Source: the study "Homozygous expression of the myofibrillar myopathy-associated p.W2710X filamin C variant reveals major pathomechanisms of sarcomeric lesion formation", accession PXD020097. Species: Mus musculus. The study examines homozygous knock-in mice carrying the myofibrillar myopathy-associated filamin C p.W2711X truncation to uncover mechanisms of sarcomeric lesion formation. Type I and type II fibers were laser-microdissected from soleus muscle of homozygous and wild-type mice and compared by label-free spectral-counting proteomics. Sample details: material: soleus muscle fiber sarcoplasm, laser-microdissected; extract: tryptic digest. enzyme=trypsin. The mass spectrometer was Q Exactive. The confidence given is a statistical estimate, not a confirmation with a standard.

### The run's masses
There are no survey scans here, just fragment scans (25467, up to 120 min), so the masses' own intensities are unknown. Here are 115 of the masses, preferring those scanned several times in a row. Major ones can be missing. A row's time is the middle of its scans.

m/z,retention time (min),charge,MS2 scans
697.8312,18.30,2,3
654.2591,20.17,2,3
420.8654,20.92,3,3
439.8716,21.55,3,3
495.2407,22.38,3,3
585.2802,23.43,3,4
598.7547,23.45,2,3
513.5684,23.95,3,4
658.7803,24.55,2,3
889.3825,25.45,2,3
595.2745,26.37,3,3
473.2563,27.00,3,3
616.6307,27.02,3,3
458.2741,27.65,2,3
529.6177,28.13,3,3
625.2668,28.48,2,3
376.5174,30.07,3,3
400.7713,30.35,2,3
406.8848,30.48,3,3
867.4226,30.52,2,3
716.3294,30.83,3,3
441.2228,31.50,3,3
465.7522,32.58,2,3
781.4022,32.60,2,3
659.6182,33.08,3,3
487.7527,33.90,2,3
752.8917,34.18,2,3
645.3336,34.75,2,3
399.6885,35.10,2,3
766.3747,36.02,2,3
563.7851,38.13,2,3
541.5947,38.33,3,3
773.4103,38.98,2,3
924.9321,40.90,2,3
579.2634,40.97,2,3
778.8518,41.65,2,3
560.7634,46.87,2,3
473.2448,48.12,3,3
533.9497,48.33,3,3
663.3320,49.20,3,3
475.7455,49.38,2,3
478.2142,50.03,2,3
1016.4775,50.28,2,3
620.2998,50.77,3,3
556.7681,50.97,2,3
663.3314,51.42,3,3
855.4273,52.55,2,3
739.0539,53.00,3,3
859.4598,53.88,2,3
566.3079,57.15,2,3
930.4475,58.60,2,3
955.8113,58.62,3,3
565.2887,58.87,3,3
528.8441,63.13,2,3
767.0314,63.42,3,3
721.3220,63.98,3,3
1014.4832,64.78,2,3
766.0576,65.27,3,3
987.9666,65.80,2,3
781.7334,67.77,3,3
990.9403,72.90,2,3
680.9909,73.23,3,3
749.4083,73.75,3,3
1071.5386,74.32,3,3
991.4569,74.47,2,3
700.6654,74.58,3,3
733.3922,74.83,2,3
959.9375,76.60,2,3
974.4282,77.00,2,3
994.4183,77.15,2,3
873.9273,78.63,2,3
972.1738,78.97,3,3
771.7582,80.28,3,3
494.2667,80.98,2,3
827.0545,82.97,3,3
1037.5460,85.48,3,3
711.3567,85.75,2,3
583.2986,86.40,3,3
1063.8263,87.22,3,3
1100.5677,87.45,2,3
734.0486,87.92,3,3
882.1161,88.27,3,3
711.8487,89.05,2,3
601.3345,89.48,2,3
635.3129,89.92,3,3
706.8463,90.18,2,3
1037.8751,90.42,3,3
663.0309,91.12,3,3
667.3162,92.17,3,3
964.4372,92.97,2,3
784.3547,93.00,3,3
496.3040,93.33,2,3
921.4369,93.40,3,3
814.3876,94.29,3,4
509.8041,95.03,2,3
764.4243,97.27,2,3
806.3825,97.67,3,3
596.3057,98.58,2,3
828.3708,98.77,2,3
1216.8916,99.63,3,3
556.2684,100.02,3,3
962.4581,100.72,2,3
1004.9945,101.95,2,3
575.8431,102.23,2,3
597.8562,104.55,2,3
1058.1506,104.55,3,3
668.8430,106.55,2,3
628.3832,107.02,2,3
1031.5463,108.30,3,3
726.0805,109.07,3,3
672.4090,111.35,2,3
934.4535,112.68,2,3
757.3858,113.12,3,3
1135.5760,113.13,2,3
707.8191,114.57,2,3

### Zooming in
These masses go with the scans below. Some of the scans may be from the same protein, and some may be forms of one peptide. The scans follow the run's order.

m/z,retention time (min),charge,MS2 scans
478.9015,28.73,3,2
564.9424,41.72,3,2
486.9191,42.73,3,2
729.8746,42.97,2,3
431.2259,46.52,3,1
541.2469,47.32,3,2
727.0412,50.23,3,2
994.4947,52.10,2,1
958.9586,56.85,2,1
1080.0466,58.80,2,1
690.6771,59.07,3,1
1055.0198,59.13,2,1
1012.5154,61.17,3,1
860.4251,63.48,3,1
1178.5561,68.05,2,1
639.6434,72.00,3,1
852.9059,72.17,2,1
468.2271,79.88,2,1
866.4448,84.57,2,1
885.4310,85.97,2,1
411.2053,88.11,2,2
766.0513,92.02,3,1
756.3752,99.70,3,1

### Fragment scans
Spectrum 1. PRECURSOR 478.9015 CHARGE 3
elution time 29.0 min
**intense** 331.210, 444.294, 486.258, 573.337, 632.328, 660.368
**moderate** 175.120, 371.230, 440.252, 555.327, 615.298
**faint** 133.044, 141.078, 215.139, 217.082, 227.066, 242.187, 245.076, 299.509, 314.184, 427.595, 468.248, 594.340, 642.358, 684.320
Top candidate: KLEDEC[+57.0215]SELK[+27.9949]R (probable, 90%)
From: Myosin-7 (Myh7, Q91Z83)
Identified fragments: 133.04 imm C(cam); 175.12 y1; 217.08 int. SE; 227.07 int. ED-H2O; 242.19 b2; 245.08 int. ED; 314.18 y2-NH3; 331.21 y2; 371.23 b3; 444.29 y3; 468.25 b4-H2O; 486.26 b4; 555.33 y4-H2O; 573.34 y4; 615.30 b5; 642.36 y5-H2O; 660.37 y5

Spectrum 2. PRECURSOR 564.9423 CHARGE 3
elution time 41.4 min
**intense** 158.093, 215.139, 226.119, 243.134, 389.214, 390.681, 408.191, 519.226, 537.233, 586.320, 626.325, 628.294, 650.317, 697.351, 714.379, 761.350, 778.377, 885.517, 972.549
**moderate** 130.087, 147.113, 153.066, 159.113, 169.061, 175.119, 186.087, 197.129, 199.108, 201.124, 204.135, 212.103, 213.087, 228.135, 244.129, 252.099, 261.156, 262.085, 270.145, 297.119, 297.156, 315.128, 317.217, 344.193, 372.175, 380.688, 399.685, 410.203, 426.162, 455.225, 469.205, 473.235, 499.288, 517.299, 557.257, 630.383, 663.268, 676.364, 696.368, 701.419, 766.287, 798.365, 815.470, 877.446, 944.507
Top candidate: LEEAGGATSVQIEM[+15.9949]NK (confident, 99%)
From: Myosin-7 (Myh7, Q91Z83) (or a close relative)
Identified fragments: 130.09 y1-NH3; 147.11 y1; 186.09 int. AGG; 215.14 a2; 228.14 int. VQ; 243.13 b2; 244.13 y2-NH3; 261.16 y2; 262.09 int. M[+15.9949]N; 315.13 int. EAGG; 344.19 y3-CH4SO; 372.18 b3; 380.69 y6-H2O 2+; 408.19 y3; 473.24 y4-CH4SO; 519.23 y4-H2O; 537.23 y4; 557.26 b6; 586.32 y5-CH4SO; 628.29 b7; 650.32 y5; 714.38 y6-CH4SO; 761.35 y6-NH3; 778.38 y6; 798.37 b9-H2O; 877.45 y7

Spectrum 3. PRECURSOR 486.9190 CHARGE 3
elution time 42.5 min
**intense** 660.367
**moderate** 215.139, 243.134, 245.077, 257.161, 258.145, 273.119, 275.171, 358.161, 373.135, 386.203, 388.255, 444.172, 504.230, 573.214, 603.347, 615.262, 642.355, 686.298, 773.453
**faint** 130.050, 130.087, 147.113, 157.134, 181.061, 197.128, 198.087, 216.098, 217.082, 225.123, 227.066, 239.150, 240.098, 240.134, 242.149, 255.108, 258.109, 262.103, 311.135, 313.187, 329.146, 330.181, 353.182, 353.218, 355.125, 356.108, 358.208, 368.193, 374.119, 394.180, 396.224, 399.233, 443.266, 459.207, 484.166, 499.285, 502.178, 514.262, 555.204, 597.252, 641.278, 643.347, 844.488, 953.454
Top candidate: IEDEQALGSQLQK (confident, 99%)
From: Myosin-7 (Myh7, Q91Z83)
Identified fragments: 130.09 y1-NH3; 147.11 y1; 198.09 int. SQ-H2O; 215.14 a2; 216.10 int. SQ; 217.08 int. ED-CO; 225.12 b2-H2O; 227.07 int. ED-H2O; 240.10 int. EQ-H2O; 242.15 int. QL; 243.13 b2; 245.08 int. ED; 255.11 int. GSQ-H2O; 257.16 y2-H2O; 258.11 int. EQ; 258.15 y2-NH3; 273.12 int. GSQ; 275.17 y2; 311.14 int. EQA-H2O; 313.19 int. QAL; 329.15 int. EQA; 355.13 int. DEQ-H2O; 356.11 int. EDE-H2O; 358.16 b3; 373.14 int. DEQ; 374.12 int. EDE; 386.20 int. LGSQ; 388.26 y3; 444.17 int. DEQA; 499.29 y4-NH3; 502.18 int. EDEQ; 597.25 b5-H2O; 603.35 y5; 615.26 b5; 642.36 y6-H2O; 643.35 y6-NH3; 660.37 y6; 686.30 b6; 773.45 y7; 844.49 y8

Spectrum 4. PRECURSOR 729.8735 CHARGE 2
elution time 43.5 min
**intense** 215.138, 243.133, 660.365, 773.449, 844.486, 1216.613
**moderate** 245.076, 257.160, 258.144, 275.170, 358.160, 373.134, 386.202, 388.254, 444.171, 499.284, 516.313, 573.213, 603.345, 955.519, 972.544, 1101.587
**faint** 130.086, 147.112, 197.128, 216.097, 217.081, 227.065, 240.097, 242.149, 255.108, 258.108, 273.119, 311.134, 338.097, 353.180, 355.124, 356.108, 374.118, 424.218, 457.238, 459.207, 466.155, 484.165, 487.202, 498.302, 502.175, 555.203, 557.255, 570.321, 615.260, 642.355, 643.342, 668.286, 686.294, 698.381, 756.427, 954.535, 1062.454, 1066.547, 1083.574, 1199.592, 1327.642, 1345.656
Same neutral mass as scan 3, in a different charge state. The peaks in common include scan 3's b6, y1, y2, y3, y5, y6, y7 and y8.
Top candidate: IEDEQALGSQLQK (confident, 99%)
From: Myosin-7 (Myh7, Q91Z83)
Identified fragments: 130.09 y1-NH3; 147.11 y1; 215.14 a2; 216.10 int. SQ; 217.08 int. ED-CO; 227.07 int. ED-H2O; 240.10 int. EQ-H2O; 242.15 int. QL; 243.13 b2; 245.08 int. ED; 255.11 int. GSQ-H2O; 257.16 y2-H2O; 258.11 int. EQ; 258.14 y2-NH3; 273.12 int. GSQ; 275.17 y2; 355.12 int. DEQ-H2O; 356.11 int. EDE-H2O; 358.16 b3; 373.13 int. DEQ; 374.12 int. EDE; 386.20 int. LGSQ; 388.25 y3; 444.17 int. DEQA; 457.24 int. SQLQ; 459.21 a4; 487.20 b4; 498.30 y4-H2O; 499.28 y4-NH3; 502.18 int. EDEQ; 516.31 y4; 603.35 y5; 615.26 b5; 642.36 y6-H2O; 643.34 y6-NH3; 660.37 y6; 668.29 b6-H2O; 686.29 b6; 756.43 y7-NH3; 773.45 y7; 844.49 y8; 954.54 y9-H2O; 955.52 y9-NH3; 972.54 y9; 1083.57 y10-H2O; 1101.59 y10; 1199.59 y11-NH3; 1216.61 y11; 1327.64 y12-H2O; 1345.66 y12

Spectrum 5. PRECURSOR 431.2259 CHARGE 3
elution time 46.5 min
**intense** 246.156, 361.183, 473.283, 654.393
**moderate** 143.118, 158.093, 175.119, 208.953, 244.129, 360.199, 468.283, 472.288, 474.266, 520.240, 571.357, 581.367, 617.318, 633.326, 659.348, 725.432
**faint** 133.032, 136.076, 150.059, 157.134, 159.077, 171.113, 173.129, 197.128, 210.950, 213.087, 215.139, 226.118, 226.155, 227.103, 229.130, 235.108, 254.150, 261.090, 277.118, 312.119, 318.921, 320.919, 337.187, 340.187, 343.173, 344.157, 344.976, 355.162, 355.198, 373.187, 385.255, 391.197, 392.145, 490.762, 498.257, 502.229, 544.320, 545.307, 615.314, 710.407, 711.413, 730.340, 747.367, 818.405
Top candidate: KDFELNALN[+0.9840]AR (confident, 99%)
From: Myosin-7 (Myh7, Q91Z83)
Identified fragments: 158.09 y1-NH3; 175.12 y1; 226.12 b2-H2O; 227.10 b2-NH3; 229.13 y2-NH3; 244.13 b2; 246.16 y2; 277.12 int. FE; 343.17 y3-H2O; 344.16 y3-NH3; 361.18 y3; 373.19 b3-H2O; 391.20 b3; 392.15 int. DFE; 474.27 y4; 502.23 b4-H2O; 520.24 b4; 545.31 y5; 615.31 b5-H2O; 633.33 b5; 659.35 y6; 730.34 b6-NH3; 747.37 b6; 818.41 b7

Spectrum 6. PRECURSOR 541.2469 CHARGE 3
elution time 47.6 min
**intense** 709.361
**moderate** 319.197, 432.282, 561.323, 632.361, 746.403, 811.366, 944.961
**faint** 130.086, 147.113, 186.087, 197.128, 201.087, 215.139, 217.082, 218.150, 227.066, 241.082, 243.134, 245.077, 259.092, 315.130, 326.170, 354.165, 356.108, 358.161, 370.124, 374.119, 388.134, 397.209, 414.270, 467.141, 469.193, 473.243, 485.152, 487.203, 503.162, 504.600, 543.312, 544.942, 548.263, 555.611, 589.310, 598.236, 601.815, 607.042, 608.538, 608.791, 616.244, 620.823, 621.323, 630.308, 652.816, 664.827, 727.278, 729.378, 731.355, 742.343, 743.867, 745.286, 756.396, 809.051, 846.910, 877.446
Top candidate: LEDEEEMNAELTAK (confident, 99%)
From: Myosin-7 (Myh7, Q91Z83) (or a close relative)
Identified fragments: 130.09 y1-NH3; 147.11 y1; 215.14 a2; 218.15 y2; 243.13 b2; 315.13 int. NAE; 319.20 y3; 356.11 int. EDE-H2O; 358.16 b3; 370.12 int. EEE-H2O; 374.12 int. EDE; 388.13 int. EEE; 414.27 y4-H2O; 432.28 y4; 469.19 b4-H2O; 487.20 b4; 503.16 int. EDEE; 543.31 y5-H2O; 561.32 y5; 598.24 b5-H2O; 616.24 b5; 632.36 y6; 727.28 b6-H2O; 729.38 y7-NH3; 745.29 b6; 746.40 y7; 811.37 prec 2+; 877.45 y8

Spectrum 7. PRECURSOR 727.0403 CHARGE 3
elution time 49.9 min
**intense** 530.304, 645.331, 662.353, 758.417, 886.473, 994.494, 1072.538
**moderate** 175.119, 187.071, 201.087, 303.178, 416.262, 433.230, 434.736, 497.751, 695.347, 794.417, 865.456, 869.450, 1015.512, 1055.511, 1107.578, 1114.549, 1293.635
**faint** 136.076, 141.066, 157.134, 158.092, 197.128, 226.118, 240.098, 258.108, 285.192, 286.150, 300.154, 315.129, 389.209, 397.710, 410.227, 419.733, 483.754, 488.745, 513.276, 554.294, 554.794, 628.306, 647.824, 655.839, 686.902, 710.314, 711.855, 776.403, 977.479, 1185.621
Top candidate: [+27.9949]-KKHADSVAELGEQIDNLQR (probable, 85%) / something else (unlikely, 15%)
From: Myosin-7 (Myh7, Q91Z83) (or a close relative)
Identified fragments: 158.09 y1-NH3; 175.12 y1; 187.07 int. AD; 201.09 int. AE; 240.10 int. EQ-H2O; 258.11 int. EQ; 285.19 b2; 286.15 y2-NH3; 300.15 int. VAE; 303.18 y2; 315.13 int. GEQ; 397.71 b7 2+; 416.26 y3; 433.23 b8 2+; 434.74 y7-H2O 2+; 488.75 b9-H2O 2+; 497.75 b9 2+; 513.28 y4-NH3; 530.30 y4; 554.29 b10 2+; 554.79 b10 2+ isotope; 628.31 y5-NH3; 645.33 y5; 695.35 b6; 758.42 y6; 776.40 b7-H2O; 794.42 b7; 865.46 b8; 869.45 y7-NH3; 886.47 y7; 994.49 b9; 1015.51 y8; 1055.51 y9-NH3; 1072.54 y9; 1107.58 b10; 1185.62 y10; 1293.64 b12

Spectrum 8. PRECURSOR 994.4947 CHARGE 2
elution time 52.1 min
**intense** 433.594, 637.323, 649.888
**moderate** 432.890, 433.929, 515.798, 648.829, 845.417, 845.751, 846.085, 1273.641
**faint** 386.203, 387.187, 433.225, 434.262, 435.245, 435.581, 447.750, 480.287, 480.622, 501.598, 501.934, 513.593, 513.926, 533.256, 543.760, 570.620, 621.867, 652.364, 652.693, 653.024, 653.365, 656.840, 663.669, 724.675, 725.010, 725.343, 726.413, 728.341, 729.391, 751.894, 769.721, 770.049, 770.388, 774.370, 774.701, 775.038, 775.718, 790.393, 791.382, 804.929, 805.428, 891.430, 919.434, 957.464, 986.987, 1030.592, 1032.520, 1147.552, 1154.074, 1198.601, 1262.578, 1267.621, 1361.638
Top candidate: KLEQQVDDLEGSLEQEK (probable, 90%)
From: Myosin-7 (Myh7, Q91Z83) (or a close relative)
Identified fragments: 386.20 y3-H2O; 387.19 y3-NH3; 533.26 y4; 726.41 b6; 790.39 y7; 919.43 y8; 1032.52 y9; 1147.55 y10; 1198.60 b10; 1262.58 y11; 1361.64 y12

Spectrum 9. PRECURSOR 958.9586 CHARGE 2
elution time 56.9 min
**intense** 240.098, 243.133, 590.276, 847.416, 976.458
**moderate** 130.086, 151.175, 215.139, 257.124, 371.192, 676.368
Top candidate: LEQQVDDLEGSLEQE[+57.0215]K (unlikely, 20%) / LEQQVDDLEGSLE[+57.0215]QEK (unlikely, 20%) / something else (possible, 60%)
The doubt is over which residue is modified.
From: Myosin-7 (Myh7, Q91Z83) (or a close relative), if the peptide is right
Identified fragments, assuming the first: 130.09 y1-NH3; 215.14 a2; 243.13 b2; 257.12 int. QQ; 371.19 b3; 590.28 y4; 847.42 y7; 976.46 y8

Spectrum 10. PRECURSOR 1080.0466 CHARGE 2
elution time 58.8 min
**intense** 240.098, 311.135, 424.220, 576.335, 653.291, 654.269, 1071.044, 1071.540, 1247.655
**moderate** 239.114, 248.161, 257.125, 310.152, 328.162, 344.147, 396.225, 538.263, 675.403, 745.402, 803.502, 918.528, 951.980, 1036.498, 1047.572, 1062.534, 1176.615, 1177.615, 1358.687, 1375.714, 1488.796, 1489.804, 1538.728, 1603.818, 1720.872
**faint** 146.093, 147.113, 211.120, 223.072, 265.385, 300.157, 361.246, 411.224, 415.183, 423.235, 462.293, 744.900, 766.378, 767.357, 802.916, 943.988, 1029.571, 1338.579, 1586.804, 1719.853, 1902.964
Top candidate: QQALDDLQAEEDKVNTLTK (confident, 99%)
From: Myosin-7 (Myh7, Q91Z83) (or a close relative)
Identified fragments: 147.11 y1; 239.11 b2-H2O; 240.10 b2-NH3; 248.16 y2; 257.13 b2; 300.16 int. ALD; 310.15 b3-H2O; 311.14 b3-NH3; 328.16 b3; 344.15 int. LDD; 361.25 y3; 415.18 int. ALDD; 423.24 b4-H2O; 424.22 b4-NH3; 462.29 y4; 538.26 b5-H2O; 576.34 y5; 653.29 b6-H2O; 654.27 b6-NH3; 675.40 y6; 744.90 y13 2+; 745.40 y13 2+ isotope; 766.38 b7-H2O; 767.36 b7-NH3; 803.50 y7; 918.53 y8; 951.98 y17 2+; 1029.57 y9-H2O; 1047.57 y9; 1071.04 prec-H2O 2+; 1071.54 prec-NH3 2+; 1176.62 y10; 1177.62 y10 isotope; 1247.66 y11; 1338.58 b12-H2O; 1358.69 y12-NH3; 1375.71 y12; 1488.80 y13; 1489.80 y13 isotope; 1586.80 y14-NH3; 1603.82 y14; 1902.96 y17

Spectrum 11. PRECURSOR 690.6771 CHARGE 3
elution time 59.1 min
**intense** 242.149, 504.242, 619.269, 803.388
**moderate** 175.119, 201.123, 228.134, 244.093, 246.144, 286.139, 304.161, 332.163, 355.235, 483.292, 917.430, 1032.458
Top candidate: LQLQVQAEQDNLADAEER (confident, 99%)
From: Myosin-7 (Myh7, Q91Z83)
Identified fragments: 175.12 y1; 228.13 int. QV; 242.15 b2; 244.09 int. QD; 304.16 y2; 355.24 b3; 483.29 b4; 504.24 y4; 619.27 y5; 803.39 y7; 917.43 y8; 1032.46 y9

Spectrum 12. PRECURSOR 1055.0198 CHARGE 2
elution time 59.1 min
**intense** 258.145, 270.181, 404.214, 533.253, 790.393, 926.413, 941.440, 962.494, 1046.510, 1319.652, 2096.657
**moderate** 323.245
Top candidate: VKLEQQVDDLEGSLEQEK and a sodium ion in place of a proton (+21.982 Da), position not fixed by the fragments (possible, 40%) / something else (possible, 60%)
From: Myosin-7 (Myh7, Q91Z83) (or a close relative), if the peptide is right
Identified fragments: 258.15 y2-H2O; 323.25 b3-H2O; 404.21 y3; 533.25 y4; 790.39 y7; 941.44 y16 2+; 962.49 b8; 1046.51 prec-NH3 2+; 1319.65 b11

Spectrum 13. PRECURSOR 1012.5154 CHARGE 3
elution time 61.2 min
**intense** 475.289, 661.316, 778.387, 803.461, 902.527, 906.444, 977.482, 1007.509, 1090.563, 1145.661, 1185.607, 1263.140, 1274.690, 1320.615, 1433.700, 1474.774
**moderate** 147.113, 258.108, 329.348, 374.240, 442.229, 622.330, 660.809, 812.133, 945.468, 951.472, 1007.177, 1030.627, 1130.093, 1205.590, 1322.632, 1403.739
Top candidate: ALQEAHQQALDDLQAEEDKVNTLTK[+27.9949]AK (probable, 90%)
From: Myosin-7 (Myh7, Q91Z83)
Identified fragments: 147.11 y1; 258.11 int. QE; 374.24 y3; 442.23 b4; 475.29 y4; 660.81 b12 2+; 661.32 b12 2+ isotope; 778.39 b7; 803.46 y7; 902.53 y8; 906.44 b8; 977.48 b9; 1030.63 y9; 1090.56 b10; 1145.66 y10; 1205.59 b11; 1274.69 y11; 1320.62 b12; 1322.63 b24-H2O 2+; 1403.74 y12; 1433.70 b13; 1474.77 y13

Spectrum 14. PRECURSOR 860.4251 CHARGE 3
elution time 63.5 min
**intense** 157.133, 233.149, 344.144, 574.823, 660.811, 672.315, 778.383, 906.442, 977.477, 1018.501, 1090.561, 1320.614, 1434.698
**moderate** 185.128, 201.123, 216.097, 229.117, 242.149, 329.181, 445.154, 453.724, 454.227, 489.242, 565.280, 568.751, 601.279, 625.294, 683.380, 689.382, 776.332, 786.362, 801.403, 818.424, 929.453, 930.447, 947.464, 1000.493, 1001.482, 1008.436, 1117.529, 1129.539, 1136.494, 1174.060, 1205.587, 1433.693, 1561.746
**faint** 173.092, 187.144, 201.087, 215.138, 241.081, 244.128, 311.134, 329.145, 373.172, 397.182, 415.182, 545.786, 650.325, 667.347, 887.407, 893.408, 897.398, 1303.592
Compared with scan 13, the neutral mass is about 456.27 Da lighter. Shared peaks include that scan's b7, b8, b9, b10, b11, b12, b12 2+ and b13. Shifted by that mass: scan 13's y10 to 689.38 (y6 here), y11 to 818.42 (y7 here), y12 to 947.46 (y8 here), y13 to 1018.50 (y9 here).
Top candidate: ALQEAHQQALDDLQAEEDKVNTL (confident, 99%)
From: Myosin-7 (Myh7, Q91Z83) (or a close relative)
Identified fragments: 157.13 a2; 173.09 int. EA-CO; 185.13 b2; 201.09 int. EA; 201.12 int. LD-CO; 215.14 y2-H2O; 216.10 int. NT; 229.12 int. LD; 233.15 y2; 242.15 int. LQ; 244.13 int. DK; 311.13 int. QEA-H2O; 329.15 int. QEA; 329.18 y3-H2O; 344.14 int. LDD; 373.17 int. EDK; 415.18 int. ALDD; 445.15 int. AEED; 453.72 b8 2+; 489.24 b9 2+; 545.79 b10 2+; 650.33 b6; 660.81 b12 2+; 689.38 y6; 778.38 b7; 801.40 y7-NH3; 818.42 y7; 906.44 b8; 929.45 y8-H2O; 930.45 y8-NH3; 947.46 y8; 977.48 b9; 1000.49 y9-H2O; 1001.48 y9-NH3; 1018.50 y9; 1090.56 b10; 1129.54 y10-NH3; 1174.06 b21 2+; 1205.59 b11; 1303.59 b12-NH3; 1320.61 b12; 1433.69 b13; 1434.70 b13 isotope; 1561.75 b14

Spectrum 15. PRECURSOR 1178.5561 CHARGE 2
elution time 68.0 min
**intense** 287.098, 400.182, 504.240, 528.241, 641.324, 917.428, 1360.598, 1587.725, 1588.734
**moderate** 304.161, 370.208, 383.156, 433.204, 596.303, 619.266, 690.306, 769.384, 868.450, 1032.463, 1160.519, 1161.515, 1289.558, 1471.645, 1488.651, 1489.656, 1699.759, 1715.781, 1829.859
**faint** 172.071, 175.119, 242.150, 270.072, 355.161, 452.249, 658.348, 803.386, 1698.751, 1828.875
Against scan 11, the neutral mass is about 286.09 Da heavier. Recurring here: that scan's y1, y2, y4, y5, y7, y8 and y9. Shifted by that mass: scan 11's b2 to 528.24 (b4 here), b3 to 641.32 (b5 here), b4 to 769.38 (b6 here).
Top candidate: [+57.0215]-NDLQLQVQAEQDNLADAEER (probable, 90%)
From: Myosin-7 (Myh7, Q91Z83)
Identified fragments: 172.07 b1; 175.12 y1; 242.15 int. LQ; 270.07 b2-NH3; 287.10 b2; 304.16 y2; 370.21 int. QLQ; 383.16 b3-NH3; 400.18 b3; 433.20 y3; 504.24 y4; 528.24 b4; 619.27 y5; 641.32 b5; 690.31 y6; 769.38 b6; 803.39 y7; 868.45 b7; 917.43 y8; 1032.46 y9; 1160.52 y10; 1161.52 y10 isotope; 1289.56 y11; 1360.60 y12; 1488.65 y13; 1489.66 y13 isotope; 1587.73 y14; 1588.73 y14 isotope; 1698.75 y15-NH3; 1715.78 y15; 1828.88 y16

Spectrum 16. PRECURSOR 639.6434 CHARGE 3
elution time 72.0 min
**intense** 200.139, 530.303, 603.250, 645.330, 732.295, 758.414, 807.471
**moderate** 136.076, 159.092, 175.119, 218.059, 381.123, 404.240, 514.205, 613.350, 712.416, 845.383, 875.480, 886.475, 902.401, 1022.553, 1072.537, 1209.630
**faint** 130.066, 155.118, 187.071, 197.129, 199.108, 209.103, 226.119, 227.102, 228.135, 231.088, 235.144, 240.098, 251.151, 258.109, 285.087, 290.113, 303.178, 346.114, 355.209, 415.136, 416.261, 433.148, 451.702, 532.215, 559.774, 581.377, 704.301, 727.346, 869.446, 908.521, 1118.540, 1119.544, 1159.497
Against scan 7, the neutral mass is about 262.19 Da lighter. Recurring here: that scan's y1, y2, y3, y4, y5, y6, y7 and y9. Shifted by that mass: that scan's b6 to 433.15 (b4 here), b7 to 532.22 (b5 here), b8 to 603.25 (b6 here), b9 to 732.30 (b7 here), b10 to 845.38 (b8 here).
Top candidate: HADSVAELGEQIDNLQR + a sodium ion in place of a proton (+21.982 Da) (site open) (probable, 90%)
From: Myosin-7 (Myh7, Q91Z83) (or a close relative)
Identified fragments: 175.12 y1; 187.07 int. GE; 200.14 int. NL-CO; 209.10 b2; 228.14 int. NL; 240.10 int. EQ-H2O; 258.11 int. EQ; 303.18 y2; 346.11 b3; 415.14 b4-H2O; 416.26 y3; 433.15 b4; 451.70 b9 2+; 514.21 b5-H2O; 530.30 y4; 532.22 b5; 603.25 b6; 645.33 y5; 704.30 a7; 732.30 b7; 758.41 y6; 845.38 b8; 869.45 y7-NH3; 886.48 y7; 902.40 b9; 1072.54 y9; 1159.50 b11

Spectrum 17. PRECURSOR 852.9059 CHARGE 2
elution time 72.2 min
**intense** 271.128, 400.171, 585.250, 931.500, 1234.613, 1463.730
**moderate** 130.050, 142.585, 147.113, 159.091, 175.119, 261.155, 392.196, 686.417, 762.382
Top candidate: [+27.9949]-LEEAGGATSVQIEMNK (probable, 90%)
From: Myosin-7 (Myh7, Q91Z83) (or a close relative)
Identified fragments: 147.11 y1; 261.16 y2; 271.13 b2; 392.20 y3; 400.17 b3; 585.25 b6; 762.38 y6; 1234.61 y12

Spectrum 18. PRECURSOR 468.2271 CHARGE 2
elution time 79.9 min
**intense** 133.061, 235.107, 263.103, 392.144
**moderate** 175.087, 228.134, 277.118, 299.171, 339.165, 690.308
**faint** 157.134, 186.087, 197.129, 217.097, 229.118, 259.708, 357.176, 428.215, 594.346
Top candidate: DFELNALN (confident, 98%)
From: Myosin-7 (Myh7, Q91Z83)
Identified fragments: 133.06 y1; 186.09 int. NA; 228.13 y2-H2O; 229.12 y2-NH3; 235.11 a2; 263.10 b2; 277.12 int. FE; 299.17 y3-H2O; 339.17 int. ELN-H2O; 357.18 int. ELN; 392.14 b3; 428.22 int. ELNA; 690.31 b6

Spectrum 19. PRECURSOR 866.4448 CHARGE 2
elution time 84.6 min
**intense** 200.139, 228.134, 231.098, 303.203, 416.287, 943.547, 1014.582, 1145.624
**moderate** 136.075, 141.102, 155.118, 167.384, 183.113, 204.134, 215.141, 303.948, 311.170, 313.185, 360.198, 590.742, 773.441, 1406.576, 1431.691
Top candidate: no peptide assigned

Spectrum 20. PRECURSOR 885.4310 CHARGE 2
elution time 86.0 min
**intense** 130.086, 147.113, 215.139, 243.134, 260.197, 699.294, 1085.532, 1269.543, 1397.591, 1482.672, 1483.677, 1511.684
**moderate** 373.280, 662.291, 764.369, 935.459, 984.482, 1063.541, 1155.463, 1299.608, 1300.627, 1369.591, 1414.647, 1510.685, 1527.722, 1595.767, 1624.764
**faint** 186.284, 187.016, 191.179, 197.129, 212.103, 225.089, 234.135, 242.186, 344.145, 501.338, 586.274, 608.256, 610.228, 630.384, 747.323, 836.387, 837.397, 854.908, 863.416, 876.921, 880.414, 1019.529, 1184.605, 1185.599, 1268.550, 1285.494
Top candidate: LELDDVTSNMEQIIK + a sodium ion in place of a proton (+21.982 Da) (site open) (probable, 90%)
From: Myosin-7 (Myh7, Q91Z83) (or a close relative)
Identified fragments: 130.09 y1-NH3; 147.11 y1; 215.14 a2; 242.19 y2-H2O; 243.13 b2; 260.20 y2; 344.15 int. LDD; 373.28 y3; 501.34 y4; 586.27 b5; 764.37 y13 2+; 876.92 prec-NH3 2+; 880.41 y7-NH3; 984.48 y8; 1085.53 y9; 1184.61 y10; 1185.60 y10 isotope; 1269.54 b11; 1299.61 y11; 1369.59 a12; 1397.59 b12; 1414.65 y12; 1482.67 a13; 1483.68 a13 isotope; 1510.69 b13; 1511.68 b13 isotope; 1527.72 y13

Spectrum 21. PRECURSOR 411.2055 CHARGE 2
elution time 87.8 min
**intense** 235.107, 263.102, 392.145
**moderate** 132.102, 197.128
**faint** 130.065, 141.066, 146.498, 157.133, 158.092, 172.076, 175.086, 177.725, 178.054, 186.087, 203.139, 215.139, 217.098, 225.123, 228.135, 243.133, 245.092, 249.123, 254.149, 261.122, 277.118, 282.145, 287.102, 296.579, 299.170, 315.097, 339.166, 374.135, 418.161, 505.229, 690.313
Relative to scan 18, the neutral mass is about 114.04 Da lighter. Recurring here: that scan's b2, b3 and b6.
Top candidate: DFELNAL (probable, 95%)
From: Myosin-7 (Myh7, Q91Z83)
Identified fragments: 132.10 y1; 158.09 int. NA-CO; 186.09 int. NA; 203.14 y2; 215.14 int. EL-CO; 225.12 int. EL-H2O; 228.14 int. LN; 235.11 a2; 243.13 int. EL; 245.09 b2-H2O; 249.12 int. FE-CO; 263.10 b2; 277.12 int. FE; 299.17 y3-H2O; 374.14 b3-H2O; 392.15 b3; 505.23 b4; 690.31 b6

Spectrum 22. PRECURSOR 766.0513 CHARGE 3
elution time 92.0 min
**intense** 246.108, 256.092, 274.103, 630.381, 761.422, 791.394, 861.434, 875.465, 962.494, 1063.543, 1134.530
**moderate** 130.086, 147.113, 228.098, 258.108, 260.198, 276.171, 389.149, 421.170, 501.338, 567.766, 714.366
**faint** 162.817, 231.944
Compared with scan 20, the neutral mass is about 526.28 Da heavier. The peaks in common include scan 20's y1, y2 and y4.
Top candidate: [+57.0215]-SEFKLELDDVTSNMEQIIK (likely, 75%) / something else (unlikely, 25%)
From: Myosin-7 (Myh7, Q91Z83) (or a close relative), if the peptide is right
Identified fragments: 130.09 y1-NH3; 147.11 y1; 246.11 a2; 256.09 b2-H2O; 258.11 int. EQ; 260.20 y2; 274.10 b2; 276.17 int. FK; 389.15 int. MEQ; 421.17 b3; 501.34 y4; 567.77 b9 2+; 630.38 y5; 761.42 y6; 791.39 b6; 875.47 y7; 962.49 y8; 1063.54 y9; 1134.53 b9

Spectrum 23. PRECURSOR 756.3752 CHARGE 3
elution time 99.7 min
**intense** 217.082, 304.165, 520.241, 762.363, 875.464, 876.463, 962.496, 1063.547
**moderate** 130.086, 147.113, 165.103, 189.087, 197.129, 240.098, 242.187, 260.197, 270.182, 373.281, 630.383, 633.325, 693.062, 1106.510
Relative to scan 20, this peptide measures about 497.26 Da heavier. The peaks in common include that scan's y1, y2 and y3.
Top candidate: SEFK[+27.9949]LELDDVTSNMEQIIK (probable, 90%)
From: Myosin-7 (Myh7, Q91Z83) (or a close relative)
Identified fragments: 130.09 y1-NH3; 147.11 y1; 189.09 a2; 217.08 b2; 242.19 y2-H2O; 260.20 y2; 270.18 int. K[+27.9949]L; 304.17 int. FK[+27.9949]; 373.28 y3; 520.24 b4; 630.38 y5; 633.33 b5; 762.36 b6; 962.50 y8; 1063.55 y9

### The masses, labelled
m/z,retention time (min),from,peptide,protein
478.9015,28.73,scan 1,KLEDEC[+57.0215]SELK[+27.9949]R,Myh7
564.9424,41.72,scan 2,LEEAGGATSVQIEM[+15.9949]NK,Myh7 (or a close relative)
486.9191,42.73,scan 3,IEDEQALGSQLQK,Myh7
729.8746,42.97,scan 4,IEDEQALGSQLQK,Myh7
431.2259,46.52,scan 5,KDFELNALN[+0.9840]AR,Myh7
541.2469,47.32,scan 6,LEDEEEMNAELTAK,Myh7 (or a close relative)
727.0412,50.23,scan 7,[+27.9949]-KKHADSVAELGEQIDNLQR,Myh7 (or a close relative)
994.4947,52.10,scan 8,KLEQQVDDLEGSLEQEK,Myh7 (or a close relative)
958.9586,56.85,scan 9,LEQQVDDLEGSLEQE[+57.0215]K (only a guess),"Myh7 (or a close relative), if the peptide is right"
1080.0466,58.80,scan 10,QQALDDLQAEEDKVNTLTK,Myh7 (or a close relative)
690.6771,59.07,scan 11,LQLQVQAEQDNLADAEER,Myh7
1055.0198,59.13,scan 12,"VKLEQQVDDLEGSLEQEK, carrying a sodium ion in place of a proton (+21.982 Da) at an undetermined site (only a guess)","Myh7 (or a close relative), if the peptide is right"
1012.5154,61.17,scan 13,ALQEAHQQALDDLQAEEDKVNTLTK[+27.9949]AK,Myh7
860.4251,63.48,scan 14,ALQEAHQQALDDLQAEEDKVNTL,Myh7 (or a close relative)
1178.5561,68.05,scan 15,[+57.0215]-NDLQLQVQAEQDNLADAEER,Myh7
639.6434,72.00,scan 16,HADSVAELGEQIDNLQR with a sodium ion in place of a proton (+21.982 Da); the site is not settled,Myh7 (or a close relative)
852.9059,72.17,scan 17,[+27.9949]-LEEAGGATSVQIEMNK,Myh7 (or a close relative)
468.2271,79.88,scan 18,DFELNALN,Myh7
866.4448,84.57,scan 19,unlabelled,-
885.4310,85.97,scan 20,LELDDVTSNMEQIIK with a sodium ion in place of a proton (+21.982 Da); the site is not settled,Myh7 (or a close relative)
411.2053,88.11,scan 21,DFELNAL,Myh7
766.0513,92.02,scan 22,[+57.0215]-SEFKLELDDVTSNMEQIIK (uncertain),"Myh7 (or a close relative), if the peptide is right"
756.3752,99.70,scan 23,SEFK[+27.9949]LELDDVTSNMEQIIK,Myh7 (or a close relative)

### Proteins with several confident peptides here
- Scans 1, 2, 3, 4, 5, 6, 7, 8, 10, 11, 13, 14, 15, 16, 17, 18, 20, 21 and 23: 17 peptides of Myosin-7 (Myh7, Q91Z83). These scans cover residues 885-904, 926-939, 942-952, 998-1024, 1026-1042, 1083-1106, 1150-1165, 1194-1212 and 1222-1240 of its 1935 residues. 9 of the peptides could also come from a close relative. Scans 9, 12 and 22 may belong here too.